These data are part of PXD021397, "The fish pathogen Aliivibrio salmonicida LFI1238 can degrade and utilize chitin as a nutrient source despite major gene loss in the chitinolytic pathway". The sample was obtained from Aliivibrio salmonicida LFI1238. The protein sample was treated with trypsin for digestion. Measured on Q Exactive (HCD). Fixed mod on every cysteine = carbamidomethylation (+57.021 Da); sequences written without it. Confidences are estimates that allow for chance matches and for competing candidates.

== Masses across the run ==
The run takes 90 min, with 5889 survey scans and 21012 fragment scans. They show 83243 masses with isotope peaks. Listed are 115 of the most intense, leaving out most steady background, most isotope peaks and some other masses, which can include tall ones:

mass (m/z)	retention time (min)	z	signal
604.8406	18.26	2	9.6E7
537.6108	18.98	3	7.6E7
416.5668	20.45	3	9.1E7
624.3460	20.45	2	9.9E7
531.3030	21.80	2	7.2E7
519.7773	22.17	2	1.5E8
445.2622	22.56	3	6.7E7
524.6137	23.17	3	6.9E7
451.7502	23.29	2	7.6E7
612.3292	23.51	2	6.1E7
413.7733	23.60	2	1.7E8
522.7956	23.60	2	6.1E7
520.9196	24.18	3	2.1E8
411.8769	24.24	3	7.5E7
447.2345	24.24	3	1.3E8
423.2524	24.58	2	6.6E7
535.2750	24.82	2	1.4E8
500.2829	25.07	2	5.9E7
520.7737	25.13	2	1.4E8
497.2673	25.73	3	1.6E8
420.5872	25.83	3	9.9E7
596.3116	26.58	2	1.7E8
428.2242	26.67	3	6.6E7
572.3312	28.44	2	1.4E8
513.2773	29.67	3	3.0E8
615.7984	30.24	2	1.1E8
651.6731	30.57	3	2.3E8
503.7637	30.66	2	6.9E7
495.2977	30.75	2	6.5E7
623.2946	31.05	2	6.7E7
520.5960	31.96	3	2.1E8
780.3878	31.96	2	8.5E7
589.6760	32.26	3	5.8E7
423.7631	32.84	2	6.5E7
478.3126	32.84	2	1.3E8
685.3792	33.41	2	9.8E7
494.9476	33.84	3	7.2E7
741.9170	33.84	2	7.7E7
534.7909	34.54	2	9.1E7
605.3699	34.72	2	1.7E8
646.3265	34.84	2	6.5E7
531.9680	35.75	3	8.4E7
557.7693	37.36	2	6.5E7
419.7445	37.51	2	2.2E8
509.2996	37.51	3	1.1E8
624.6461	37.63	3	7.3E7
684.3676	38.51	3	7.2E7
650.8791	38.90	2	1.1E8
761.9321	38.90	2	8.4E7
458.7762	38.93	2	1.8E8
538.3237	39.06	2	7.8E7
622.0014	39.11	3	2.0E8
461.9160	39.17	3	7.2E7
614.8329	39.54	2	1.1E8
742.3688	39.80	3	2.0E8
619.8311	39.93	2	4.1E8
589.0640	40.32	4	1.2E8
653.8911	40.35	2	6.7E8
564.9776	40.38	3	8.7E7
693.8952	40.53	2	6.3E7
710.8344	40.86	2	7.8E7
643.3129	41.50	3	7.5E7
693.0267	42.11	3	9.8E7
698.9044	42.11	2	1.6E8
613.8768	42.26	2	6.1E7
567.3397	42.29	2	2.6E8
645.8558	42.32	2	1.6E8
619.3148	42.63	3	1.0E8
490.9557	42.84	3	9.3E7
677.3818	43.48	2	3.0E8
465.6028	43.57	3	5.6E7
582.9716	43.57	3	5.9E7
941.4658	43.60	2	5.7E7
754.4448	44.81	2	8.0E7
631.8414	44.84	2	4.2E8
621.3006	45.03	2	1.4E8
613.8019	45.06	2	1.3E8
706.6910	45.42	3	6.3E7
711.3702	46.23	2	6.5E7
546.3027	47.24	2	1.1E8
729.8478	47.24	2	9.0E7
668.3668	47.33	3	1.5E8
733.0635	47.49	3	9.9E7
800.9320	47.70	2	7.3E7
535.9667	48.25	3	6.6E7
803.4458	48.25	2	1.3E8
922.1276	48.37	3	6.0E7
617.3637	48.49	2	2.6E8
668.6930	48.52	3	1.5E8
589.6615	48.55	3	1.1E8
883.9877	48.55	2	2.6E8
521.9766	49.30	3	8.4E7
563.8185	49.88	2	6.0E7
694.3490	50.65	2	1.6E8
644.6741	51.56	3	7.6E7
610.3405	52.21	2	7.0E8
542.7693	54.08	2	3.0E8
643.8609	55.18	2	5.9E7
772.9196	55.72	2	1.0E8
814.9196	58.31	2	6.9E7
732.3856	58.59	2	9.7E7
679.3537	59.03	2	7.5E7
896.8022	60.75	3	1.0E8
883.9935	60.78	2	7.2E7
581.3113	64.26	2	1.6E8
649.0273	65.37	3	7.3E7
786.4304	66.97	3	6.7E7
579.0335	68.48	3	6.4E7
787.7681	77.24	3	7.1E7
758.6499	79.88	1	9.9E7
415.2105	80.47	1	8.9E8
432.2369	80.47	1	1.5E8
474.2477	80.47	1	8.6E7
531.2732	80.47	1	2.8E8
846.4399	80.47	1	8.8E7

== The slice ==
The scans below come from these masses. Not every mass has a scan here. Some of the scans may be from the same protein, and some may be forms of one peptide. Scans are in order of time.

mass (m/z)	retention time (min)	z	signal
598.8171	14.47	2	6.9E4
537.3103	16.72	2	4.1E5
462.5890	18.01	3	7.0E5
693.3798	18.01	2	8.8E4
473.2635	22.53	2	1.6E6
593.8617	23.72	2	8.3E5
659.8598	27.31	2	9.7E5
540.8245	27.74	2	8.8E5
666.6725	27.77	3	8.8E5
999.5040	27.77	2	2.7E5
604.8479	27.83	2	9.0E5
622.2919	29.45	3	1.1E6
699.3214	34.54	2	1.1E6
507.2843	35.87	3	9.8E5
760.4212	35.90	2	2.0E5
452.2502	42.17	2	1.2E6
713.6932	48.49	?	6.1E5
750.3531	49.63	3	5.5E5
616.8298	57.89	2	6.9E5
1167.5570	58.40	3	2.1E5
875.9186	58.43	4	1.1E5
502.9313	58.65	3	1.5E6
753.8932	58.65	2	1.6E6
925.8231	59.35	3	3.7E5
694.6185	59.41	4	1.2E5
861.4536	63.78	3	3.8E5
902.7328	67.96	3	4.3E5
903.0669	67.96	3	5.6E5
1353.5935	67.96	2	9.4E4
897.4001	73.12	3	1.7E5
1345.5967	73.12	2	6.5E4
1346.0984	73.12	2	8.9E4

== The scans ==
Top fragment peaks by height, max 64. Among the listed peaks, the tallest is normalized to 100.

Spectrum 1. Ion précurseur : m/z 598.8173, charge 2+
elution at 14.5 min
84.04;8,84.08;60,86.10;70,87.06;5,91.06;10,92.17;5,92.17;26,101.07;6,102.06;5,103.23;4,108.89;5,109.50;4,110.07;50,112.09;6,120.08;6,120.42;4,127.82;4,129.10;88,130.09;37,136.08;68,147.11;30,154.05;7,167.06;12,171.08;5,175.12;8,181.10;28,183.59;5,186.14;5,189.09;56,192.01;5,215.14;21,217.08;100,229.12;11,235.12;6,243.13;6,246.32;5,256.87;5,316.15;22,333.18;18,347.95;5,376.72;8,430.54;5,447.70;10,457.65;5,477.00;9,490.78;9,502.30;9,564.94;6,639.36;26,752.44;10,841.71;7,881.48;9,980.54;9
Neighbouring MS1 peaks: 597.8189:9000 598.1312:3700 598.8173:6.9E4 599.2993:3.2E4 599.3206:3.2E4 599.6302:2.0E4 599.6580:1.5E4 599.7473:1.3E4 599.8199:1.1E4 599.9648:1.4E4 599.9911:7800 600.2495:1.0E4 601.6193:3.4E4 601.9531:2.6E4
Interpretation: SEVELHNQLK
Probability correct: 0.99
Source protein: Ribonuclease T (rnt, B6ENQ3)
Ions assigned: 84.04 is imm. E-H2O, 84.08 is imm. K-NH3, 86.10 is imm. L/I, 87.06 is imm. N, 101.07 is imm. Q, 102.06 is imm. E, 110.07 is imm. H, 129.10 is y1-H2O, 130.09 is y1-NH3, 147.11 is y1, 189.09 is a2, 215.14 is int. EL-CO, 217.08 is b2, 229.12 is int. EV, 243.13 is int. EL, 316.15 is b3, 376.72 is y6++, 490.78 is y8++, 502.30 is y4, 639.36 is y5, 752.44 is y6, 881.48 is y7, 980.54 is y8

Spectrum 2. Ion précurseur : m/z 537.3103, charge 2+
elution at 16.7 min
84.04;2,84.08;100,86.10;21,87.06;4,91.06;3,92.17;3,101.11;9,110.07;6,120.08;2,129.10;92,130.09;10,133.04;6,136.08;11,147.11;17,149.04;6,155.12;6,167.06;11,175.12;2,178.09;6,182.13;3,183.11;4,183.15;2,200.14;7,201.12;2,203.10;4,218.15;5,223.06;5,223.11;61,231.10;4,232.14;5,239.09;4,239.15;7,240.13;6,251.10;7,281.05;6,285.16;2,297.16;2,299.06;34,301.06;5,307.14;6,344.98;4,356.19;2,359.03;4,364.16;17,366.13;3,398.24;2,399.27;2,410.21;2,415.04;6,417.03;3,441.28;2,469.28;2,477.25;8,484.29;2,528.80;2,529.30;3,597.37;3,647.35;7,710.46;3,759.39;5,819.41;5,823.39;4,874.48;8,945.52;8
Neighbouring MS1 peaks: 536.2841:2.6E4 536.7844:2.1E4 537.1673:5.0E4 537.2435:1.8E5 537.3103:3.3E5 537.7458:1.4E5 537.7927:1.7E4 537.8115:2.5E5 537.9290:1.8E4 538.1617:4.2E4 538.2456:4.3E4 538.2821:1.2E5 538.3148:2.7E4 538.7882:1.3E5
Interpretation: KAGGIGIIGCK
Probability correct: 0.99
Source protein: Glutamate--cysteine ligase (gshA, B6EGB3)
Ions assigned: 84.08 is imm. K-NH3, 86.10 is imm. L/I, 101.11 is a1, 129.10 is y1-H2O, 130.09 is y1-NH3, 133.04 is imm. C(cam), 147.11 is y1, 182.13 is b2-H2O, 183.11 is b2-NH3, 200.14 is b2, 239.15 is b3-H2O, 240.13 is b3-NH3, 285.16 is int. GGIG, 297.16 is b4-NH3, 307.14 is y2, 364.16 is y3, 477.25 is y4, 484.29 is b6, 528.80 is precursor-NH3++, 529.30 is precursor-NH3++ M+1, 597.37 is b7, 647.35 is y6, 710.46 is b8, 874.48 is y9, 945.52 is y10

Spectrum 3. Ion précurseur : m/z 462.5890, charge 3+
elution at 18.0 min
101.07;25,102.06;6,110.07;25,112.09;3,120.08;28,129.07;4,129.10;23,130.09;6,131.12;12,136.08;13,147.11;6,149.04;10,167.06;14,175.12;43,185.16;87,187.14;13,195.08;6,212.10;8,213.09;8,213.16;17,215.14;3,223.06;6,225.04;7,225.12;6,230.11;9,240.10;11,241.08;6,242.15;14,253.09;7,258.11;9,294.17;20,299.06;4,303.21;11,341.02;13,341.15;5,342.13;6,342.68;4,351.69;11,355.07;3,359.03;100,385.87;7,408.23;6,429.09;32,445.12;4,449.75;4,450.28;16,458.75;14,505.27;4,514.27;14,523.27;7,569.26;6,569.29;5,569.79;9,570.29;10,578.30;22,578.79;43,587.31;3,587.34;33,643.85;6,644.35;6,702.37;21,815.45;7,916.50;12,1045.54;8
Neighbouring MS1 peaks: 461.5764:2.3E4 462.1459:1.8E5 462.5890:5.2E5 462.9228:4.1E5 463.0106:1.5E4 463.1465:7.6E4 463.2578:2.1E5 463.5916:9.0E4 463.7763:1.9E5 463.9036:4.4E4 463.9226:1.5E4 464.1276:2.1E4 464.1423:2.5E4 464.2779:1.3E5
Interpretation: VLQETIDHFKR
Probability correct: 0.99
Source protein: Flagellar biosynthesis protein FlhF (flhF, B6EJC2)
Ions assigned: 101.07 is imm. Q, 102.06 is imm. E, 110.07 is imm. H, 112.09 is imm. R-NH3, 120.08 is imm. F, 175.12 is y1, 185.16 is a2, 187.14 is int. TI-CO, 213.16 is b2, 215.14 is int. TI, 230.11 is int. QE-CO, 240.10 is int. QE-H2O, 242.15 is int. LQ, 253.09 is int. DH, 258.11 is int. QE, 294.17 is y4++, 303.21 is y2, 342.68 is y5-H2O++, 351.69 is y5++, 408.23 is y6++, 449.75 is y7-H2O++, 450.28 is y3, 458.75 is y7++, 514.27 is y8-H2O++, 523.27 is y8++, 578.30 is y9-H2O++, 578.79 is y9-NH3++, 587.31 is y9++, 587.34 is y4, 643.85 is y10++, 644.35 is y10++ M+1, 702.37 is y5, 815.45 is y6, 916.50 is y7, 1045.54 is y8

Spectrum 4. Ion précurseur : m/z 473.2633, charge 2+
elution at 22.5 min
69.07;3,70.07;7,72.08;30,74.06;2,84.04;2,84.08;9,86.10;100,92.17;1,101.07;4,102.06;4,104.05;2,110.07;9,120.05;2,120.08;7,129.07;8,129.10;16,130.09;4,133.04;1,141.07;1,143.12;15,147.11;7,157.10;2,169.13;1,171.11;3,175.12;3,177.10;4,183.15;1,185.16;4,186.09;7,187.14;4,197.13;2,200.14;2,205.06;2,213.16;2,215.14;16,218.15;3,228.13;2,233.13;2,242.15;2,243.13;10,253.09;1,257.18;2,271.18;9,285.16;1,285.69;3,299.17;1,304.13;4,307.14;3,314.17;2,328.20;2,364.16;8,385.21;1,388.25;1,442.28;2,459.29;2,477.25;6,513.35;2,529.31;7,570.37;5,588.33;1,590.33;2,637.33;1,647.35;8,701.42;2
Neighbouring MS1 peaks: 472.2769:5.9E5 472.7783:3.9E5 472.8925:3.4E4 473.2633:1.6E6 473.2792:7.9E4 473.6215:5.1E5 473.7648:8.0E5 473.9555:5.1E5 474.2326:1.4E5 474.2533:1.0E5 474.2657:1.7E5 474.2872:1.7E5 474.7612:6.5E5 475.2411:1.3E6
Against scan 2, this peptide measures about 128.09 Da lighter. Shared peaks include scan 2's y1, y2, y3, y4 and y6.
Interpretation: AGGIGIIGCK
Probability correct: 0.99
Source protein: Glutamate--cysteine ligase (gshA, B6EGB3)
Ions assigned: 84.08 is imm. K-NH3, 86.10 is imm. L/I, 101.07 is a2, 129.07 is b2, 129.10 is y1-H2O, 130.09 is y1-NH3, 133.04 is imm. C(cam), 143.12 is int. GI-CO, 147.11 is y1, 171.11 is int. GI, 186.09 is b3, 228.13 is int. GGI, 271.18 is a4, 285.16 is int. GGIG, 299.17 is b4, 307.14 is y2, 364.16 is y3, 477.25 is y4, 590.33 is y5, 647.35 is y6

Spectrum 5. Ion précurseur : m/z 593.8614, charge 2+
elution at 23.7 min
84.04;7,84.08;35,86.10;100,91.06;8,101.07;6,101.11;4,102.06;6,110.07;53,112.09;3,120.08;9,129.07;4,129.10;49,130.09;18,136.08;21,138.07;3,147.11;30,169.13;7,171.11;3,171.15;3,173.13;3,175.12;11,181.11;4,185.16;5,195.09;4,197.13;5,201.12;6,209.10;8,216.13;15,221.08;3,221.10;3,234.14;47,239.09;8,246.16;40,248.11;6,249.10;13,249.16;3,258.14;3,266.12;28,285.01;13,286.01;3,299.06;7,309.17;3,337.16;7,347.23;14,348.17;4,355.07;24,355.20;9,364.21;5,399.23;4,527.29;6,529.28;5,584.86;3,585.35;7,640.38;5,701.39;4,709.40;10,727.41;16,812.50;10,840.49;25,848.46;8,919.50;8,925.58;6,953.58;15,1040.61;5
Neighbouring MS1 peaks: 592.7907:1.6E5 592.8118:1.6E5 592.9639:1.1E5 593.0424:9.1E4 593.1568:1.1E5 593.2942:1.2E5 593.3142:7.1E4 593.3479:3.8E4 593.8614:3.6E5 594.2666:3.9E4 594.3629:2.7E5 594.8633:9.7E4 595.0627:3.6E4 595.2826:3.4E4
Interpretation: RIEQLSILSK
Probability correct: 0.99
Source protein: Universal stress protein (VSAL_I2982, B6EGV0)
Ions assigned: 84.04 is imm. E-H2O, 84.08 is imm. K-NH3, 86.10 is imm. L/I, 101.07 is imm. Q, 101.11 is imm. K, 102.06 is imm. E, 112.09 is imm. R-NH3, 129.10 is y1-H2O, 130.09 is y1-NH3, 147.11 is y1, 173.13 is int. LS-CO, 201.12 is int. LS, 216.13 is y2-H2O, 234.14 is y2, 347.23 is y3, 355.20 is b6-H2O++, 364.21 is b6++, 399.23 is b3, 527.29 is b4, 584.86 is precursor-H2O++, 585.35 is precursor-NH3++, 640.38 is b5, 709.40 is b6-H2O, 727.41 is b6, 812.50 is a7, 840.49 is b7, 925.58 is a8, 953.58 is b8, 1040.61 is b9
Likely co-fragmented peptide: AGHAFNLLDAR, charge 2, m/z 592.81; its peaks: 129.07 is b2, 175.12 is y1, 246.16 is y2, 266.12 is b3, 337.16 is b4, 701.39 is y6, 848.46 is y7, 919.50 is y8

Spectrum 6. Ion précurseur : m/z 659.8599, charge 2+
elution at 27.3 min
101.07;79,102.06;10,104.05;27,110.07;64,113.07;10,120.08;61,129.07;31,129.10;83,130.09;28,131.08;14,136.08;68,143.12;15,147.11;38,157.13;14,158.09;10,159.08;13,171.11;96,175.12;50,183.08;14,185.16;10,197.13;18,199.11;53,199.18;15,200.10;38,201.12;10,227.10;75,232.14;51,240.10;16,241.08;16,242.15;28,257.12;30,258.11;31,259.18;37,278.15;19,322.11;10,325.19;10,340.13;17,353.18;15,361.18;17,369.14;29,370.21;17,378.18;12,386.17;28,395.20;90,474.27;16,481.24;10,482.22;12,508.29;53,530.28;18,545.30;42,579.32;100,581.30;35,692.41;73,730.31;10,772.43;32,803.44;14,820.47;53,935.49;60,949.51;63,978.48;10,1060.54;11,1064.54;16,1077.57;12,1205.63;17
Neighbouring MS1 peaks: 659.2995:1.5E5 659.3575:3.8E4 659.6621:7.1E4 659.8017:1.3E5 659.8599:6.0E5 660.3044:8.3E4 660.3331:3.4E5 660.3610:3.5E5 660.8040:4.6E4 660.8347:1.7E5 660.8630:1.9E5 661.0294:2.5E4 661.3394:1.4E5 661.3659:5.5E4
Interpretation: IGAQEQLAIYGR
Probability correct: 0.99
Source protein: Flagellar biosynthesis protein FlhF (flhF, B6EJC2)
Ions assigned: 101.07 is imm. Q, 102.06 is imm. E, 129.07 is int. GA, 136.08 is imm. Y, 143.12 is a2, 158.09 is y1-NH3, 171.11 is b2, 175.12 is y1, 200.10 is int. AQ, 232.14 is y2, 240.10 is int. QE-H2O, 242.15 is b3, 257.12 is int. GAQ, 258.11 is int. QE, 353.18 is b4-NH3, 370.21 is b4, 378.18 is y3-NH3, 386.17 is int. QEQ, 395.20 is y3, 481.24 is b5-H2O, 482.22 is b5-NH3, 508.29 is y4, 530.28 is y9-H2O++, 579.32 is y5, 692.41 is y6, 803.44 is y7-NH3, 820.47 is y7, 949.51 is y8, 1060.54 is y9-NH3, 1077.57 is y9, 1205.63 is y11
Likely co-fragmented peptide: GTPEYNIALGER, charge 2, m/z 660.33; its peaks: 159.08 is b2, 361.18 is y3, 474.27 is y4, 545.30 is y5, 772.43 is y7, 935.49 is y8, 1064.54 is y9

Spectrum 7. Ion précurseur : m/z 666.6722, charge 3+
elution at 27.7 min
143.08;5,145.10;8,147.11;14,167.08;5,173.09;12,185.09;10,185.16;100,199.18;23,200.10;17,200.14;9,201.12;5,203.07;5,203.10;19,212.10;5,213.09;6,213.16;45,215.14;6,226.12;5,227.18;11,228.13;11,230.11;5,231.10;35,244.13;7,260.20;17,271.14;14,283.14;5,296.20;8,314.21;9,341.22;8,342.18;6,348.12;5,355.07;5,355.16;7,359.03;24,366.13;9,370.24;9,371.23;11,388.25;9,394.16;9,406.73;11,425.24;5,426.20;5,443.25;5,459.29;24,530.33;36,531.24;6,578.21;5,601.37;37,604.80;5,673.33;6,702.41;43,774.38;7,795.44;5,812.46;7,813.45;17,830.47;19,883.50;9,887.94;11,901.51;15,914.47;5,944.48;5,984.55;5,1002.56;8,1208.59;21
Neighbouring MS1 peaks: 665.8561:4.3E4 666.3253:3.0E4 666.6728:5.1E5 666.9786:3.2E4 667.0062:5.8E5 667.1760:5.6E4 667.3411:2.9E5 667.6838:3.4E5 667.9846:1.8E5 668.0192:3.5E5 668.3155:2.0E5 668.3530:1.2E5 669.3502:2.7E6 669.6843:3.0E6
Interpretation: VITEYSDSTTAQTAAAQLK
Probability correct: 0.99
Source protein: Cell division coordinator CpoB (cpoB, B6EGK5)
Ions assigned: 143.08 is int. AA, 145.10 is int. TA-CO, 147.11 is y1, 173.09 is int. TA, 185.09 is int. TT-H2O, 185.16 is a2, 200.10 is int. AQ, 203.07 is int. SD, 203.10 is int. TT, 212.10 is int. QT-H2O, 213.09 is int. TE-H2O, 213.16 is b2, 215.14 is int. IT, 226.12 is int. TAA-H2O, 230.11 is int. QT, 231.10 is int. TE, 244.13 is int. TAA, 260.20 is y2, 271.14 is int. AAQ, 296.20 is b3-H2O, 314.21 is b3, 342.18 is int. AAAQ, 348.12 is int. YSD-H2O, 366.13 is int. YSD, 370.24 is y3-H2O, 371.23 is y3-NH3, 388.25 is y3, 394.16 is int. TEY, 406.73 is y8-H2O++, 425.24 is b4-H2O, 443.25 is b4, 459.29 is y4, 530.33 is y5, 601.37 is y6, 702.41 is y7, 812.46 is y8-H2O, 813.45 is y8-NH3, 830.47 is y8, 883.50 is y9-H2O, 901.51 is y9, 984.55 is y10-H2O, 1002.56 is y10

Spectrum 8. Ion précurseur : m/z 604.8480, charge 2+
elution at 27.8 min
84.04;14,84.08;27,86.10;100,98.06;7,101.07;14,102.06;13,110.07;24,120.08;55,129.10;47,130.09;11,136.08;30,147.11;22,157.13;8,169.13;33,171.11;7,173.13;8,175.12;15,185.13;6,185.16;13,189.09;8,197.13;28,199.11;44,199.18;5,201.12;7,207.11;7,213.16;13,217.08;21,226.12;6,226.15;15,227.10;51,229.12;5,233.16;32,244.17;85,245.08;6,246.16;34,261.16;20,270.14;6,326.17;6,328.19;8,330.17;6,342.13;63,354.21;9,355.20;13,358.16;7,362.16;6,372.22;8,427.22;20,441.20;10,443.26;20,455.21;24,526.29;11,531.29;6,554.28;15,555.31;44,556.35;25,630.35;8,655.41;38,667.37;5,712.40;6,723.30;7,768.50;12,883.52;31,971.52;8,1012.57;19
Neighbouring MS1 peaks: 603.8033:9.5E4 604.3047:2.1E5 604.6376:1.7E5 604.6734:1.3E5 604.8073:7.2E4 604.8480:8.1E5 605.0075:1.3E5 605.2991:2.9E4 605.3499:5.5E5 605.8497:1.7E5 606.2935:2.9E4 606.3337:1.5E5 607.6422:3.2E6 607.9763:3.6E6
Interpretation: VPEDIVLAQPK
Probability correct: 0.99
Source protein: Flagellar biosynthesis protein FlhF (flhF, B6EJC2)
Ions assigned: 84.04 is imm. E-H2O, 84.08 is imm. K-NH3, 86.10 is imm. L/I, 101.07 is imm. Q, 102.06 is imm. E, 129.10 is y1-H2O, 130.09 is y1-NH3, 147.11 is y1, 157.13 is int. LA-CO, 169.13 is a2, 185.13 is int. LA, 185.16 is int. IV-CO, 197.13 is b2, 199.11 is int. PE-CO, 201.12 is int. DI-CO, 213.16 is int. IV, 217.08 is int. ED-CO, 226.12 is int. QP, 226.15 is y2-H2O, 227.10 is int. PE, 229.12 is int. DI, 244.17 is y2, 245.08 is int. ED, 326.17 is b3, 328.19 is int. DIV, 342.13 is int. PED, 354.21 is y3-H2O, 355.20 is y3-NH3, 358.16 is int. EDI, 372.22 is y3, 441.20 is b4, 443.26 is y4, 455.21 is int. PEDI, 526.29 is a5, 554.28 is b5, 555.31 is y10++, 556.35 is y5, 655.41 is y6, 667.37 is int. PEDIVL, 768.50 is y7, 883.52 is y8, 1012.57 is y9

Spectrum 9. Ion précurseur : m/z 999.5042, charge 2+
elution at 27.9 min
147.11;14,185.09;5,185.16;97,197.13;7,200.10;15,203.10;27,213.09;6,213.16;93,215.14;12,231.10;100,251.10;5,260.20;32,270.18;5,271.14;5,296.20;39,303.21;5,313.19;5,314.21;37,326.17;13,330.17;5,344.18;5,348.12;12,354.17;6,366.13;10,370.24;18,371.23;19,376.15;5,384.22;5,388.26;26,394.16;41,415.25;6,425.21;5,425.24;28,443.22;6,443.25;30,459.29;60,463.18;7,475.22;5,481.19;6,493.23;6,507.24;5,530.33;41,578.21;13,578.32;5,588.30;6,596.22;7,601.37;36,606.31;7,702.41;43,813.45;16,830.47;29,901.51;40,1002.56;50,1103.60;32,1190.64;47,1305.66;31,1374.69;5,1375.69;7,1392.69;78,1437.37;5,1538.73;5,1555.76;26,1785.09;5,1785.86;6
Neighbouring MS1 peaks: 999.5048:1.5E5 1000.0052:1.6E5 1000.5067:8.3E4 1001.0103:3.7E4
Same neutral mass as scan 7, in a different charge state and at about the same time. The peaks in common include scan 7's y3, y4, y5, y6, y7, y8, y9 and y10.
Interpretation: VITEYSDSTTAQTAAAQLK
Probability correct: 0.99
Source protein: Cell division coordinator CpoB (cpoB, B6EGK5)
Ions assigned: 147.11 is y1, 185.09 is int. TT-H2O, 185.16 is a2, 197.13 is int. IT-H2O, 200.10 is int. AQ, 203.10 is int. TT, 213.09 is int. TE-H2O, 213.16 is b2, 215.14 is int. IT, 231.10 is int. TE, 251.10 is int. YS, 260.20 is y2, 271.14 is int. AAQ, 296.20 is b3-H2O, 313.19 is int. AQL, 314.21 is b3, 326.17 is int. ITE-H2O, 344.18 is int. ITE, 348.12 is int. YSD-H2O, 366.13 is int. YSD, 370.24 is y3-H2O, 371.23 is y3-NH3, 376.15 is int. TEY-H2O, 384.22 is int. AAQL, 388.26 is y3, 394.16 is int. TEY, 415.25 is a4, 425.24 is b4-H2O, 443.25 is b4, 459.29 is y4, 481.19 is int. TEYS, 507.24 is int. ITEY, 530.33 is y5, 578.32 is a5, 588.30 is b5-H2O, 601.37 is y6, 606.31 is b5, 702.41 is y7, 813.45 is y8-NH3, 830.47 is y8, 901.51 is y9, 1002.56 is y10, 1103.60 is y11, 1190.64 is y12, 1305.66 is y13, 1374.69 is y14-H2O, 1375.69 is y14-H2O M+1, 1392.69 is y14, 1538.73 is y15-NH3, 1555.76 is y15, 1785.86 is y17

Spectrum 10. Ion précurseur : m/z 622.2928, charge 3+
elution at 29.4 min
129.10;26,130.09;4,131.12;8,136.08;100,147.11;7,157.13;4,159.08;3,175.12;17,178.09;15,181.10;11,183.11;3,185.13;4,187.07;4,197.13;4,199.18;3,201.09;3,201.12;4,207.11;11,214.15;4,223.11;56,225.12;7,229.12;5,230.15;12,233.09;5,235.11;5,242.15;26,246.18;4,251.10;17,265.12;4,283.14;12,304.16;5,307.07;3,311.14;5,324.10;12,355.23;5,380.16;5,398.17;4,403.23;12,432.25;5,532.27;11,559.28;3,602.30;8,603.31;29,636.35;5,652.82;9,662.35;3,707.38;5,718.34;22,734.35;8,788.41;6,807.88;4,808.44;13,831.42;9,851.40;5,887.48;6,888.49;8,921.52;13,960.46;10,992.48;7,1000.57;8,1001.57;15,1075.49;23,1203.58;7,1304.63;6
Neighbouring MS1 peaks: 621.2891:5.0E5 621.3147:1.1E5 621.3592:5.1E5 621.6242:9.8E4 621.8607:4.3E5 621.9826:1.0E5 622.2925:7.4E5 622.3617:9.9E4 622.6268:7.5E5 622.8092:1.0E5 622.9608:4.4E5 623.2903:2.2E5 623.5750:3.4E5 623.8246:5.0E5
Interpretation: YSFYTKDELDAEVER
Probability correct: 0.99
Source protein: Glutamate--cysteine ligase (gshA, B6EGB3)
Ions assigned: 136.08 is imm. Y, 159.08 is int. DA-CO, 175.12 is y1, 187.07 is int. DA, 201.09 is int. AE, 201.12 is int. LD-CO, 207.11 is int. SF-CO, 223.11 is a2, 229.12 is int. LD, 230.15 is int. TK, 233.09 is b2-H2O, 235.11 is int. SF, 251.10 is b2, 265.12 is int. YT, 283.14 is int. FY-CO, 304.16 is y2, 311.14 is int. FY, 380.16 is b3-H2O, 398.17 is b3, 403.23 is y3, 532.27 is y4, 602.30 is y10++, 603.31 is y5, 652.82 is y11++, 718.34 is y6, 734.35 is y12++, 807.88 is y13++, 831.42 is y7, 851.40 is y14++, 960.46 is y8, 1075.49 is y9, 1203.58 is y10, 1304.63 is y11
Likely co-fragmented peptide: LQLVEQVGEVK, charge 2, m/z 621.36; its peaks: 147.11 is y1, 242.15 is b2, 246.18 is y2, 355.23 is b3, 432.25 is y4, 788.41 is y7, 887.48 is y8, 1000.57 is y9

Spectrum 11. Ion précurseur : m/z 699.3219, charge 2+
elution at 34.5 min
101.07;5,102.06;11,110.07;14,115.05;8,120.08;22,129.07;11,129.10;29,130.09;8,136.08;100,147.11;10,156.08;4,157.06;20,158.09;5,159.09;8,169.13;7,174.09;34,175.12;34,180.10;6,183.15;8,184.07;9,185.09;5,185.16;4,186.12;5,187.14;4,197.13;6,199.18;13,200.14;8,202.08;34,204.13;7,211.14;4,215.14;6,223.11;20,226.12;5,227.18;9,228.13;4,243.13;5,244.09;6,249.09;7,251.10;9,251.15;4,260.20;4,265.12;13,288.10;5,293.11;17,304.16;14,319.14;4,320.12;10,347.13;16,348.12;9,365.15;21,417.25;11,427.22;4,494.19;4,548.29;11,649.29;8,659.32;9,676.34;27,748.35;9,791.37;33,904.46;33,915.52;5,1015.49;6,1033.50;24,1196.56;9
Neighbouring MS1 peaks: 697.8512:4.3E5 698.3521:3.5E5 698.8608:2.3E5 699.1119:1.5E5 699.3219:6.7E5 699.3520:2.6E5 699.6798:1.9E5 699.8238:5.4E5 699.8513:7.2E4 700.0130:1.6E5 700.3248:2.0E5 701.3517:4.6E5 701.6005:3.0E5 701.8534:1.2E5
Interpretation: NSYELDQMLER
Probability correct: 0.99
Source protein: Cell division coordinator CpoB (cpoB, B6EGK5)
Ions assigned: 101.07 is imm. Q, 102.06 is imm. E, 136.08 is imm. Y, 158.09 is y1-NH3, 174.09 is a2, 175.12 is y1, 184.07 is b2-H2O, 202.08 is b2, 215.14 is int. EL-CO, 223.11 is int. SY-CO, 243.13 is int. EL, 244.09 is int. DQ, 251.10 is int. SY, 265.12 is int. YE-CO, 293.11 is int. YE, 304.16 is y2, 347.13 is b3-H2O, 348.12 is b3-NH3, 365.15 is b3, 417.25 is y3, 494.19 is b4, 548.29 is y4, 659.32 is y5-NH3, 676.34 is y5, 791.37 is y6, 904.46 is y7, 1015.49 is y8-H2O, 1033.50 is y8, 1196.56 is y9

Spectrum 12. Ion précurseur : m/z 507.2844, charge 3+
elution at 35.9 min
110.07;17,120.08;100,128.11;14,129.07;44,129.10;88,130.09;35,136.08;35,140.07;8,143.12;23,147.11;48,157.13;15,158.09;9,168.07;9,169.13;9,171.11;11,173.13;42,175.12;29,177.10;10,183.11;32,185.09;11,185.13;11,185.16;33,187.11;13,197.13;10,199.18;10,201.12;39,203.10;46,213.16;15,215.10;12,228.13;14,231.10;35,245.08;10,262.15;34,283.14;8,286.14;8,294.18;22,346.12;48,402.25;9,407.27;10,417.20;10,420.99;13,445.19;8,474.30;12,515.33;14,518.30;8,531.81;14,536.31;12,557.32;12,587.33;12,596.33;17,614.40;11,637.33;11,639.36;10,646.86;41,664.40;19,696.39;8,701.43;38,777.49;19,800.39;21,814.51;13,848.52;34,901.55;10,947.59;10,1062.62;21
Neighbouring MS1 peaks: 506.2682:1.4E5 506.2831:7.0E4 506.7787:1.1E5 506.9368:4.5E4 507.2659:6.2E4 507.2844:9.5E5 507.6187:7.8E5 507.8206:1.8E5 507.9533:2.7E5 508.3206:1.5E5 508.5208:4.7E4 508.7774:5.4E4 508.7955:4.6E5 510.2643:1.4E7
Interpretation: GAVTEDVALKEIFK
Probability correct: 0.99
Source protein: Ribonuclease T (rnt, B6ENQ3)
Ions assigned: 120.08 is imm. F, 129.07 is b2, 129.10 is y1-H2O, 130.09 is y1-NH3, 147.11 is y1, 228.13 is b3, 286.14 is int. DVA, 294.18 is y2, 346.12 is int. TED, 407.27 is y3, 445.19 is int. VTED, 474.30 is y8++, 518.30 is y4-H2O, 531.81 is y9++, 536.31 is y4, 587.33 is y10-H2O++, 596.33 is y10++, 646.86 is y11++, 664.40 is y5, 696.39 is y12++, 777.49 is y6, 848.52 is y7, 947.59 is y8, 1062.62 is y9
Likely co-fragmented peptide: LSISVLVQR, charge 2, m/z 507.82; its peaks: 175.12 is y1, 201.12 is b2, 402.25 is y3, 515.33 is y4, 614.40 is y5, 701.43 is y6, 814.51 is y7, 901.55 is y8

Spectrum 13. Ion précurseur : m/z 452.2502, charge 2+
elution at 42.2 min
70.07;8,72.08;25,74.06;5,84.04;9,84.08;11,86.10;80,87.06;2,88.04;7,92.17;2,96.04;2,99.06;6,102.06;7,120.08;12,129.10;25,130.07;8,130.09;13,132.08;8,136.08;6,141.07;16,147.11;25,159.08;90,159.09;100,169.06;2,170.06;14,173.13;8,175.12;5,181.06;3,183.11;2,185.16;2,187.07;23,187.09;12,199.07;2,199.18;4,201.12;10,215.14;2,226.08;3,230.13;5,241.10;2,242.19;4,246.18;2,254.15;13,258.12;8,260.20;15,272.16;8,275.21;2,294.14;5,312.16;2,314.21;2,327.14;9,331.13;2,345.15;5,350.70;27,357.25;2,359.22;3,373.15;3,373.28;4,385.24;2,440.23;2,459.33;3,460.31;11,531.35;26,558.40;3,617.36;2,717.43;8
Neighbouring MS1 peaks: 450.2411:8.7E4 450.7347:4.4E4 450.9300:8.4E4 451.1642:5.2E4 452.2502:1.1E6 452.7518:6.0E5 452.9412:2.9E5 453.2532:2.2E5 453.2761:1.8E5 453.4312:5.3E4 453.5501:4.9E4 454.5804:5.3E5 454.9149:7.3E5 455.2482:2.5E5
Interpretation: DAWASLLK
Probability correct: 0.99
Source protein: Flagellar biosynthesis protein FlhF (flhF, B6EJC2)
Ions assigned: 84.08 is imm. K-NH3, 86.10 is imm. L/I, 88.04 is a1, 129.10 is y1-H2O, 130.09 is y1-NH3, 147.11 is y1, 159.08 is a2, 159.09 is imm. W, 169.06 is b2-H2O, 173.13 is int. SL-CO, 183.11 is int. SL-H2O, 187.07 is b2, 201.12 is int. SL, 230.13 is int. AW-CO, 242.19 is y2-H2O, 254.15 is int. ASL-H2O, 258.12 is int. AW, 260.20 is y2, 272.16 is int. ASL, 314.21 is int. SLL, 345.15 is a3, 350.70 is y6-NH3++, 359.22 is y6++, 373.15 is b3, 373.28 is y3, 385.24 is int. ASLL, 460.31 is y4, 531.35 is y5, 717.43 is y6

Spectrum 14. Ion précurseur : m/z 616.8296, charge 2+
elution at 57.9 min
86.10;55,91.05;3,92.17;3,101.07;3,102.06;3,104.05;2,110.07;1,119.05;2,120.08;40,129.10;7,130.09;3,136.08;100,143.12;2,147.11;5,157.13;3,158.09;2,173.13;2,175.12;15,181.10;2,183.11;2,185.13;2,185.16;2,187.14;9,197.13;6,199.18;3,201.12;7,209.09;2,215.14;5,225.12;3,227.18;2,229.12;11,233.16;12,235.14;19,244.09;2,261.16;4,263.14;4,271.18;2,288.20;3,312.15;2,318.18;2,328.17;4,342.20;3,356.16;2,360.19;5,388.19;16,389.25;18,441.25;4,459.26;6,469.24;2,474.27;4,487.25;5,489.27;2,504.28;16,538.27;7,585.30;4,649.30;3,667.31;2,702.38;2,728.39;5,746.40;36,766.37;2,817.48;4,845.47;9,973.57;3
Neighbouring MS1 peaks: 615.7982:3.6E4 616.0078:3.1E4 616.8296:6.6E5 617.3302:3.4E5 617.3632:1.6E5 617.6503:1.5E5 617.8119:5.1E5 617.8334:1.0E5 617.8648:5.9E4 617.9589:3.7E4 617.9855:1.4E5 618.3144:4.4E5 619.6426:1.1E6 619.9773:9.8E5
Interpretation: [-17.0265]-QLYVEIDTLR
Probability correct: 0.99
Source protein: Cell division coordinator CpoB (cpoB, B6EGK5)
Ions assigned: 86.10 is imm. L/I, 101.07 is imm. Q, 102.06 is imm. E, 136.08 is imm. Y, 158.09 is y1-NH3, 175.12 is y1, 187.14 is int. TL-CO, 197.13 is a2, 201.12 is int. VE-CO, 215.14 is int. TL, 225.12 is b2, 229.12 is int. VE, 235.14 is int. YV-CO, 263.14 is int. YV, 271.18 is y2-NH3, 288.20 is y2, 342.20 is int. VEI, 360.19 is a3, 388.19 is b3, 389.25 is y3, 459.26 is a4, 469.24 is b4-H2O, 487.25 is b4, 504.28 is y4, 728.39 is y6-H2O, 746.40 is y6, 845.47 is y7

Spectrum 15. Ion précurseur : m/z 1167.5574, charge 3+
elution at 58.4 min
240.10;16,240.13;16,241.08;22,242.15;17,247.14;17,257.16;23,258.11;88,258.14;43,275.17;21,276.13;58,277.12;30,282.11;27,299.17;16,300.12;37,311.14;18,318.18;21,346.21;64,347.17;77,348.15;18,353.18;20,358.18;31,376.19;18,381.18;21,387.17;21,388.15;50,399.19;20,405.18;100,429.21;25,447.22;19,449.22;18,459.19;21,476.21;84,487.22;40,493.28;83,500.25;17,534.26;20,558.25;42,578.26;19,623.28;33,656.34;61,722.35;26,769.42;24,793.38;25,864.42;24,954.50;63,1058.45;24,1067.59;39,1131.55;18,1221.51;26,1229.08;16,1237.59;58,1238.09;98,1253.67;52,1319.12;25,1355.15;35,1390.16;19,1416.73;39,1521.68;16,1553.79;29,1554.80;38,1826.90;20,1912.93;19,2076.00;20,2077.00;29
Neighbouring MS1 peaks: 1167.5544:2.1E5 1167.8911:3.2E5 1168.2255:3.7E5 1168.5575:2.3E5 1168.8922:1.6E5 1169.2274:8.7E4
Interpretation: AFQEFVAAYPDSVYSSNAHYWLGQLYFAQK
Probability correct: 0.99
Source protein: Cell division coordinator CpoB (cpoB, B6EGK5)
Ions assigned: 240.10 is int. QE-H2O, 242.15 is int. QL, 247.14 is y4++, 257.16 is y2-H2O, 258.11 is int. QE, 258.14 is y2-NH3, 275.17 is y2, 276.13 is int. FQ, 277.12 is int. EF, 282.11 is int. PDS-H2O, 299.17 is int. LGQ, 300.12 is int. PDS, 311.14 is int. YF, 318.18 is int. FVA, 346.21 is y3, 347.17 is b3, 358.18 is int. EFV-H2O, 376.19 is int. EFV, 387.17 is int. FQE-H2O, 399.19 is int. PDSV, 405.18 is int. FQE, 447.22 is int. EFVA, 459.19 is b4-NH3, 476.21 is b4, 493.28 is y4, 623.28 is b5, 656.34 is y5, 722.35 is b6, 769.42 is y6, 793.38 is b7, 864.42 is b8, 954.50 is y8, 1067.59 is y9, 1131.55 is y19++, 1229.08 is y21-NH3++, 1237.59 is y21++, 1238.09 is y21++ M+1, 1253.67 is y10, 1319.12 is y22++, 1390.16 is y24++, 1416.73 is y11, 1553.79 is y12, 1554.80 is y12 M+1, 1912.93 is y16, 2076.00 is y17, 2077.00 is y17 M+1

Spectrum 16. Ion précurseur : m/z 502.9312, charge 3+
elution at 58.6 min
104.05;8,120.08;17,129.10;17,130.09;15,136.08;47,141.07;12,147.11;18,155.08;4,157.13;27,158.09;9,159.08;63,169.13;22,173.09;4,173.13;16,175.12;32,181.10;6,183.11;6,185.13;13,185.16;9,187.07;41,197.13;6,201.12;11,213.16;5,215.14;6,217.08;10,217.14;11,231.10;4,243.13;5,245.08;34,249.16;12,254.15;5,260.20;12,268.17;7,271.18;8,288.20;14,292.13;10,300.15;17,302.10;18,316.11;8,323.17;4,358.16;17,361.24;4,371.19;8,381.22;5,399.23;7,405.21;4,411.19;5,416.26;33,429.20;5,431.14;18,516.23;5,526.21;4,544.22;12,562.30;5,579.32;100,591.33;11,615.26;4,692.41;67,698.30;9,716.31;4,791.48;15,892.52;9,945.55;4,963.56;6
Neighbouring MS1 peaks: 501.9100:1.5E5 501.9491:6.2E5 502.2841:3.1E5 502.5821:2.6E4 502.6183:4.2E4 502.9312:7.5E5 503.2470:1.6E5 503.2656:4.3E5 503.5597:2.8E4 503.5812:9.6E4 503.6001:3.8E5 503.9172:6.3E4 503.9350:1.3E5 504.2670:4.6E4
Interpretation: DADELATVLYQLR
Probability correct: 0.99
Source protein: Flagellar biosynthesis protein FlhF (flhF, B6EJC2)
Ions assigned: 136.08 is imm. Y, 155.08 is int. AT-H2O, 158.09 is y1-NH3, 159.08 is a2, 173.09 is int. AT, 173.13 is int. TV-CO, 175.12 is y1, 183.11 is int. TV-H2O, 185.16 is int. VL-CO, 187.07 is b2, 201.12 is int. TV, 213.16 is int. VL, 215.14 is int. EL-CO, 217.08 is int. DE-CO, 243.13 is int. EL, 245.08 is int. DE, 271.18 is y2-NH3, 288.20 is y2, 292.13 is int. YQ, 302.10 is b3, 316.11 is int. ADE, 358.16 is int. DEL, 399.23 is y3-NH3, 405.21 is int. LYQ, 416.26 is y3, 429.20 is int. ADEL, 431.14 is b4, 516.23 is a5, 526.21 is b5-H2O, 544.22 is b5, 562.30 is y4-NH3, 579.32 is y4, 615.26 is b6, 692.41 is y5, 698.30 is b7-H2O, 716.31 is b7, 791.48 is y6, 892.52 is y7, 945.55 is y8-H2O, 963.56 is y8
Likely co-fragmented peptide: ALDALVETVTETLK, charge 3, m/z 501.62; its peaks: 147.11 is y1, 185.13 is b2, 260.20 is y2, 300.15 is b3, 361.24 is y3, 371.19 is b4, 591.33 is y5

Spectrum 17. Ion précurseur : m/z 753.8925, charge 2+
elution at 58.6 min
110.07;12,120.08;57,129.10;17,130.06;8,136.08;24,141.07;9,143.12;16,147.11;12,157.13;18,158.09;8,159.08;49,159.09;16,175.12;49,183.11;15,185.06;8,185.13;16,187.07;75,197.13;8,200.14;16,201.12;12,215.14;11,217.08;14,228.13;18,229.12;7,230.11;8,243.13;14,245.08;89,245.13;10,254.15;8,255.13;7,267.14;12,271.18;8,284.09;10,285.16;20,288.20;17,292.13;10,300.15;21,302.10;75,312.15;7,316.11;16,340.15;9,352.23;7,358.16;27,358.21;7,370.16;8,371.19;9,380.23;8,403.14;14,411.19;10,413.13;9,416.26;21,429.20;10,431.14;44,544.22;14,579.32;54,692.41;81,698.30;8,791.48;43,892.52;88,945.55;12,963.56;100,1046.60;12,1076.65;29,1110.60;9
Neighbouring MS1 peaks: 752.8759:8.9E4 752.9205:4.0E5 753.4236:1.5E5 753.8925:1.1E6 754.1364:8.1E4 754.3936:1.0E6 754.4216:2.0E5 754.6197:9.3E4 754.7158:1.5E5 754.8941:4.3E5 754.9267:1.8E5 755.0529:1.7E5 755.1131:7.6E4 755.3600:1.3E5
The same neutral mass as scan 16, in a different charge state and at about the same time. Recurring here: that scan's y1, y2, y3, y4, y5, y6, y7 and y8.
Interpretation: DADELATVLYQLR
Probability correct: 0.99
Source protein: Flagellar biosynthesis protein FlhF (flhF, B6EJC2)
Ions assigned: 136.08 is imm. Y, 157.13 is int. LA-CO, 158.09 is y1-NH3, 159.08 is a2, 175.12 is y1, 183.11 is int. TV-H2O, 185.13 is int. LA, 187.07 is b2, 201.12 is int. TV, 215.14 is int. EL-CO, 217.08 is int. DE-CO, 243.13 is int. EL, 245.08 is int. DE, 271.18 is y2-NH3, 284.09 is b3-H2O, 288.20 is y2, 292.13 is int. YQ, 302.10 is b3, 316.11 is int. ADE, 340.15 is int. DEL-H2O, 358.16 is int. DEL, 403.14 is a4, 413.13 is b4-H2O, 416.26 is y3, 429.20 is int. ADEL, 431.14 is b4, 544.22 is b5, 579.32 is y4, 692.41 is y5, 698.30 is b7-H2O, 791.48 is y6, 892.52 is y7, 945.55 is y8-H2O, 963.56 is y8, 1076.65 is y9

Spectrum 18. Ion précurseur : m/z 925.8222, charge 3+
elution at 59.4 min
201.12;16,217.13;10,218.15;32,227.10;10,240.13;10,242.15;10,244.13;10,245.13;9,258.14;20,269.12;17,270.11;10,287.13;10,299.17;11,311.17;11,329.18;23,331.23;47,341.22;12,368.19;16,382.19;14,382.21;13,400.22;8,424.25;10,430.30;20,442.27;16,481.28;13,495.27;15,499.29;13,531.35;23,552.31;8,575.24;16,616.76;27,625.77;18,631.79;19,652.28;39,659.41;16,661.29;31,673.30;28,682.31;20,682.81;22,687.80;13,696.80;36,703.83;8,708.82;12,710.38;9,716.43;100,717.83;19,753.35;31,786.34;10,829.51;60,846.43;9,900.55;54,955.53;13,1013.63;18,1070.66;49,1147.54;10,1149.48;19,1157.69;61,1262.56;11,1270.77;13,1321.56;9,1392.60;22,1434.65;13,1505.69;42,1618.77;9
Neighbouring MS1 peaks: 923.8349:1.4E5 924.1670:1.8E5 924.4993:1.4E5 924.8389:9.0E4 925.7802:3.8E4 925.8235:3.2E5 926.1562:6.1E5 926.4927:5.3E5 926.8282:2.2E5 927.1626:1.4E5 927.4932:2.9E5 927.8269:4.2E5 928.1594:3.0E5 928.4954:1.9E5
Interpretation: IPFHPFCTFDTAAISGLALGQTVLAK
Probability correct: 0.99
Source protein: Ribonuclease T (rnt, B6ENQ3)
Ions assigned: 201.12 is y2-NH3, 217.13 is int. PF-CO, 218.15 is y2, 240.13 is int. ISG-H2O, 242.15 is int. GLA, 244.13 is int. TAA, 245.13 is int. PF, 258.14 is int. ISG, 269.12 is int. GQT-H2O, 287.13 is int. GQT, 299.17 is int. LGQ, 311.17 is int. QTV-H2O, 329.18 is int. QTV, 331.23 is y3, 382.19 is int. PFH, 400.22 is int. LGQT, 430.30 is y4, 442.27 is y9-NH3++, 495.27 is b4, 531.35 is y5, 631.79 is b10++, 659.41 is y6, 673.30 is b11-H2O++, 682.31 is b11++, 682.81 is b11++ M+1, 708.82 is b12-H2O++, 716.43 is y7, 717.83 is b12++, 753.35 is b13++, 786.34 is int. PFHPFC, 829.51 is y8, 900.55 is y9, 1013.63 is y10, 1070.66 is y11, 1147.54 is b9, 1157.69 is y12, 1262.56 is b10, 1270.77 is y13, 1434.65 is b12, 1505.69 is b13, 1618.77 is b14

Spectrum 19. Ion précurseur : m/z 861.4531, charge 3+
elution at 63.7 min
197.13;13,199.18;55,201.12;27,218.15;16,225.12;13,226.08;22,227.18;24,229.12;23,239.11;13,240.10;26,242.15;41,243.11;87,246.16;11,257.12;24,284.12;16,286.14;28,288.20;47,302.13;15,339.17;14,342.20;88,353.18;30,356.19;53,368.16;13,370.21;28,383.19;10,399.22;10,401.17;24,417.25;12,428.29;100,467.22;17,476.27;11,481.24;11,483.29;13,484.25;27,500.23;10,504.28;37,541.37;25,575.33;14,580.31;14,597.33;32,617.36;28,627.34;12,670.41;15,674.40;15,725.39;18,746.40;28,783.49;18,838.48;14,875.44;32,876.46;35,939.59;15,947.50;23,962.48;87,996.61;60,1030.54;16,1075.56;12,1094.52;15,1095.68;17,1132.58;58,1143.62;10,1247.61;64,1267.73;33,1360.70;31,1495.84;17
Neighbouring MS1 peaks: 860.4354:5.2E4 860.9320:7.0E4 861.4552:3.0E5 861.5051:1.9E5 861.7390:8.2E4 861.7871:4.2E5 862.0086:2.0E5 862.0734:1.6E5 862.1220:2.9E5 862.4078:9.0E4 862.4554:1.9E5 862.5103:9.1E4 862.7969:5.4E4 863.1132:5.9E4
Interpretation: NQIQLQLQQQLDGLSEELSEIR
Probability correct: 0.99
Source protein: Cell division coordinator CpoB (cpoB, B6EGK5)
Ions assigned: 201.12 is int. LS, 226.08 is b2-NH3, 229.12 is int. LD, 242.15 is int. QI, 243.11 is b2, 257.12 is int. QQ, 286.14 is int. LDG, 288.20 is y2, 339.17 is b3-NH3, 356.19 is b3, 370.21 is int. QIQ, 399.22 is int. LDGL, 417.25 is y3, 467.22 is b4-NH3, 483.29 is int. QIQL, 484.25 is b4, 504.28 is y4, 580.31 is b5-NH3, 597.33 is b5, 617.36 is y5, 725.39 is b6, 746.40 is y6, 838.48 is b7, 875.44 is y7, 962.48 is y8, 1075.56 is y9, 1132.58 is y10, 1247.61 is y11, 1360.70 is y12

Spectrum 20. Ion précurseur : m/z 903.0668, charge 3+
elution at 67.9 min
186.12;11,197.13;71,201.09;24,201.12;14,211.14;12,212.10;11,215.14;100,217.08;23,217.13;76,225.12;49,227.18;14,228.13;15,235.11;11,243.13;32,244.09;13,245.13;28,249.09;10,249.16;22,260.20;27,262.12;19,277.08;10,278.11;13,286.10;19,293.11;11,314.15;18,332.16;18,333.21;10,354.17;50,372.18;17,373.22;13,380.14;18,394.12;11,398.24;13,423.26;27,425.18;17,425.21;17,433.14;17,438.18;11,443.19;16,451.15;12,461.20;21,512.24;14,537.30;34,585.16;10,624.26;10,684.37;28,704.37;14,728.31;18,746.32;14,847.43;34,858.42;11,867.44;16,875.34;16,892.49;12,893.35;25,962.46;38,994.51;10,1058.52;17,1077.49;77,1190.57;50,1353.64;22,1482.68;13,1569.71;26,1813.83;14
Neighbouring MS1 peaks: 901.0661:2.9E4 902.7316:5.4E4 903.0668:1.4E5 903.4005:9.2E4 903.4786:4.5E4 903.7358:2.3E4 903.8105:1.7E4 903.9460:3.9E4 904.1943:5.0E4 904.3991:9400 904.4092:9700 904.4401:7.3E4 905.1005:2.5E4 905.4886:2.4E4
Interpretation: EIEASDTM[+15.9949]PFSEYLDDYFNYLK isolated at M+1
Probability correct: 0.99
Source protein: Glutamate--cysteine ligase (gshA, B6EGB3)
Ions assigned: 201.09 is int. EA, 215.14 is a2, 217.08 is int. DT, 217.13 is int. PF-CO, 225.12 is b2-H2O, 235.11 is int. FS, 243.13 is b2, 245.13 is int. PF, 249.09 is int. TM[+15.9949], 260.20 is y2, 262.12 is int. FN, 278.11 is int. NY, 293.11 is int. EY, 314.15 is int. PFS-H2O, 332.16 is int. PFS, 354.17 is b3-H2O, 372.18 is b3, 380.14 is int. SEY, 394.12 is int. DDY, 423.26 is y3, 425.18 is int. YFN, 425.21 is b4-H2O, 451.15 is int. SDTM[+15.9949], 461.20 is int. PFSE, 512.24 is b5-H2O, 537.30 is y4, 624.26 is int. PFSEY, 684.37 is y5, 728.31 is b7-H2O, 746.32 is b7, 847.43 is y6, 875.34 is b8-H2O, 893.35 is b8, 962.46 is y7, 1077.49 is y8, 1190.57 is y9, 1353.64 is y10, 1482.68 is y11, 1569.71 is y12, 1813.83 is y14

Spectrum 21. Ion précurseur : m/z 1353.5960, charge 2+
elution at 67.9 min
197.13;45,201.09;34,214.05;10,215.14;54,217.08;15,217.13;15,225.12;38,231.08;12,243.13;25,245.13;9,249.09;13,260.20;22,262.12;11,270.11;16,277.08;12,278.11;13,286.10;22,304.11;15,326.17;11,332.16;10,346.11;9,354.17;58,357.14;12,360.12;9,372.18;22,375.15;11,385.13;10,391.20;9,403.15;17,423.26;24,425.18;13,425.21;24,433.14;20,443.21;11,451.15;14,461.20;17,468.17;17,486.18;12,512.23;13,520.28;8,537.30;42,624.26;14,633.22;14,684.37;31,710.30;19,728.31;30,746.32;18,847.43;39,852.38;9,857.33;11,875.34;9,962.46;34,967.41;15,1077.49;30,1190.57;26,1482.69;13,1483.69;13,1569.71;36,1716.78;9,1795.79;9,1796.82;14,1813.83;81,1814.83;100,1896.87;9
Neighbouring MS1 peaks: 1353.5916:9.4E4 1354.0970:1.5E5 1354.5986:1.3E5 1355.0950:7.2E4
Interpretation: EIEASDTM[+15.9949]PFSEYLDDYFNYLK
Probability correct: 0.99
Source protein: Glutamate--cysteine ligase (gshA, B6EGB3)
Ions assigned: 201.09 is int. EA, 215.14 is a2, 217.08 is int. DT, 217.13 is int. PF-CO, 225.12 is b2-H2O, 231.08 is int. TM[+15.9949]-H2O, 243.13 is b2, 245.13 is int. PF, 249.09 is int. TM[+15.9949], 260.20 is y2, 262.12 is int. FN, 278.11 is int. NY, 286.10 is int. SDT-H2O, 304.11 is int. SDT, 332.16 is int. PFS, 354.17 is b3-H2O, 372.18 is b3, 375.15 is int. ASDT, 391.20 is int. NYL, 403.15 is int. EASD, 423.26 is y3, 425.21 is b4-H2O, 443.21 is b4, 451.15 is int. SDTM[+15.9949], 461.20 is int. PFSE, 512.23 is b5-H2O, 520.28 is y4-NH3, 537.30 is y4, 624.26 is int. PFSEY, 684.37 is y5, 728.31 is b7-H2O, 746.32 is b7, 847.43 is y6, 875.34 is b8-H2O, 962.46 is y7, 1077.49 is y8, 1190.57 is y9, 1482.69 is y11, 1483.69 is y11 M+1, 1569.71 is y12, 1716.78 is y13, 1796.82 is y14-NH3, 1813.83 is y14, 1814.83 is y14 M+1, 1896.87 is y15-CH4SO

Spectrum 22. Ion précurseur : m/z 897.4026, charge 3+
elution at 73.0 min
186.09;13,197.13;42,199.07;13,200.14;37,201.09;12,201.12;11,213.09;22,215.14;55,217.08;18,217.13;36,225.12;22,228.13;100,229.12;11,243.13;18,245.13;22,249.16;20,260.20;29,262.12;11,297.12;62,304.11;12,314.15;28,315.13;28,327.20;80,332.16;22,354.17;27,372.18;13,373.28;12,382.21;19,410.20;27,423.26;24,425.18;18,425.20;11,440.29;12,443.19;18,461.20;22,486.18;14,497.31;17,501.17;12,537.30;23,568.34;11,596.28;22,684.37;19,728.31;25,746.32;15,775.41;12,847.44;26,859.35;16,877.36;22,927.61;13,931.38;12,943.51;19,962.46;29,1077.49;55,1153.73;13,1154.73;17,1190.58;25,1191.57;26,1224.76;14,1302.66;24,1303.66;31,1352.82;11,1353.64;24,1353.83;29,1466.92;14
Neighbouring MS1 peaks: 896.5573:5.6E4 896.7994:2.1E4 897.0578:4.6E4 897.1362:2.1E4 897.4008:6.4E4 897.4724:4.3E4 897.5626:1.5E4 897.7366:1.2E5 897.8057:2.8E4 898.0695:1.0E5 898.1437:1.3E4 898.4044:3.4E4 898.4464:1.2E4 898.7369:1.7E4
Relative to scan 21, this peptide measures about 15.99 Da lighter. Recurring here: scan 21's y2, y3, y4, y5, y6, y7, y8 and y9.
Interpretation: EIEASDTMPFSEYLDDYFNYLK
Probability correct: 0.99
Source protein: Glutamate--cysteine ligase (gshA, B6EGB3)
Ions assigned: 215.14 is a2, 225.12 is b2-H2O, 243.13 is b2, 260.20 is y2, 304.11 is int. SDT, 314.15 is int. PFS-H2O, 332.16 is int. PFS, 354.17 is b3-H2O, 372.18 is b3, 423.26 is y3, 425.18 is int. YFN, 425.20 is b4-H2O, 461.20 is int. PFSE, 537.30 is y4, 684.37 is y5, 728.31 is b7-H2O, 746.32 is b7, 847.44 is y6, 859.35 is b8-H2O, 877.36 is b8, 962.46 is y7, 1077.49 is y8, 1190.58 is y9, 1191.57 is y9 M+1, 1353.64 is y10

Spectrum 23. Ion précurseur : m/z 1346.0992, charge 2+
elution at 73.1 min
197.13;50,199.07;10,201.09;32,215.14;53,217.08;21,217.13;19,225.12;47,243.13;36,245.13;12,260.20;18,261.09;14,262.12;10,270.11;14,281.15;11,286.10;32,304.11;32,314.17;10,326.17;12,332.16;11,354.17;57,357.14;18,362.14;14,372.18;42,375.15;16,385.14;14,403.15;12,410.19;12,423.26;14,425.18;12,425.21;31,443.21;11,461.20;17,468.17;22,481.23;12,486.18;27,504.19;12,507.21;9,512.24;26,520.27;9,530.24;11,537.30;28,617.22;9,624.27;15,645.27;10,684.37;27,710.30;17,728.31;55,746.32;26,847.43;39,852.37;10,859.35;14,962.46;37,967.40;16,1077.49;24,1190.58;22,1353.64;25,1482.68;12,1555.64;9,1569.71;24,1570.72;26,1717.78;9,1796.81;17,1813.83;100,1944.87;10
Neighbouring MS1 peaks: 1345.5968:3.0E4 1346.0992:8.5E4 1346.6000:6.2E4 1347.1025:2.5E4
Interpretation: EIEASDTMPFSEYLDDYFNYLK isolated at M+1
Probability correct: 0.99
Source protein: Glutamate--cysteine ligase (gshA, B6EGB3)
Ions assigned: 199.07 is int. DT-H2O, 201.09 is int. EA, 215.14 is a2, 217.08 is int. DT, 217.13 is int. PF-CO, 225.12 is b2-H2O, 243.13 is b2, 245.13 is int. PF, 260.20 is y2, 262.12 is int. FN, 286.10 is int. SDT-H2O, 304.11 is int. SDT, 314.17 is int. IEA, 332.16 is int. PFS, 354.17 is b3-H2O, 372.18 is b3, 375.15 is int. ASDT, 403.15 is int. EASD, 423.26 is y3, 425.18 is int. YFN, 425.21 is b4-H2O, 443.21 is b4, 461.20 is int. PFSE, 507.21 is int. YLDD, 512.24 is b5-H2O, 520.27 is y4-NH3, 530.24 is b5, 537.30 is y4, 624.27 is int. PFSEY, 645.27 is b6, 684.37 is y5, 728.31 is b7-H2O, 746.32 is b7, 847.43 is y6, 859.35 is b8-H2O, 962.46 is y7, 1077.49 is y8, 1190.58 is y9, 1353.64 is y10, 1482.68 is y11, 1569.71 is y12, 1570.72 is y12 M+1, 1796.81 is y14-NH3, 1813.83 is y14, 1944.87 is y15

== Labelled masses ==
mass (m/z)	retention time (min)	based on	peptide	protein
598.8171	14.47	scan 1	SEVELHNQLK	rnt
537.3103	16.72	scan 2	KAGGIGIIGCK	gshA
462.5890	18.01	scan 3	VLQETIDHFKR	flhF
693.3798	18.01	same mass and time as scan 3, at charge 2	VLQETIDHFKR	flhF
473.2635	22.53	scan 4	AGGIGIIGCK	gshA
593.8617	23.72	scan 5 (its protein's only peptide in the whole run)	RIEQLSILSK	Universal stress protein (B6EGV0) (rests on one peptide)
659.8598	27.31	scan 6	IGAQEQLAIYGR	flhF
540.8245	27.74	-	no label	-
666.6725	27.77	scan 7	VITEYSDSTTAQTAAAQLK	cpoB
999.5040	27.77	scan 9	VITEYSDSTTAQTAAAQLK	cpoB
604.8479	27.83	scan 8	VPEDIVLAQPK	flhF
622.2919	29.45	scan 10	YSFYTKDELDAEVER	gshA
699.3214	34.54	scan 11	NSYELDQMLER	cpoB
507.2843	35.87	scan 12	GAVTEDVALKEIFK	rnt
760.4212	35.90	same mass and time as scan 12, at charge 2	GAVTEDVALKEIFK	rnt
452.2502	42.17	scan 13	DAWASLLK	flhF
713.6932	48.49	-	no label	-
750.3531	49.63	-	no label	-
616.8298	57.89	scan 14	[-17.0265]-QLYVEIDTLR	cpoB
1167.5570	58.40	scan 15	AFQEFVAAYPDSVYSSNAHYWLGQLYFAQK	cpoB
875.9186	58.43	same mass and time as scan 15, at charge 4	AFQEFVAAYPDSVYSSNAHYWLGQLYFAQK	cpoB
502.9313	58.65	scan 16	DADELATVLYQLR	flhF
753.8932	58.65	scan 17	DADELATVLYQLR	flhF
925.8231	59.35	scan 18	IPFHPFCTFDTAAISGLALGQTVLAK	rnt
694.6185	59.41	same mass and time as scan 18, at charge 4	IPFHPFCTFDTAAISGLALGQTVLAK	rnt
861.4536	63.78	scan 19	NQIQLQLQQQLDGLSEELSEIR	cpoB
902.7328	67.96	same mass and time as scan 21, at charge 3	EIEASDTM[+15.9949]PFSEYLDDYFNYLK	gshA
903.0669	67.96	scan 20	EIEASDTM[+15.9949]PFSEYLDDYFNYLK isolated at M+1	gshA
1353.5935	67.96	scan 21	EIEASDTM[+15.9949]PFSEYLDDYFNYLK	gshA
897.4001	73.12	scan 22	EIEASDTMPFSEYLDDYFNYLK	gshA
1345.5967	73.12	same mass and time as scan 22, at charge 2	EIEASDTMPFSEYLDDYFNYLK	gshA
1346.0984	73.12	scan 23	EIEASDTMPFSEYLDDYFNYLK isolated at M+1	gshA

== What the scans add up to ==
- Scans 1, 12 and 18: 3 peptides of Ribonuclease T (rnt, B6ENQ3). These scans cover residues 2-11, 89-102 and 142-167 of its 221 residues.
- Scans 2, 4, 10, 20, 21, 22 and 23: 4 peptides of Glutamate--cysteine ligase (gshA, B6EGB3). These scans cover residues 455-465, 479-493 and 500-521 of its 521 residues.
- Scans 3, 6, 8, 13, 16 and 17: 5 peptides of Flagellar biosynthesis protein FlhF (flhF, B6EJC2). These scans cover residues 244-251, 311-322, 333-345, 393-403 and 443-453 of its 484 residues.
- Scans 7, 9, 11, 14, 15 and 19: 5 peptides of Cell division coordinator CpoB (cpoB, B6EGK5). These scans cover residues 58-79, 85-95, 98-107, 158-187 and 234-252 of its 254 residues.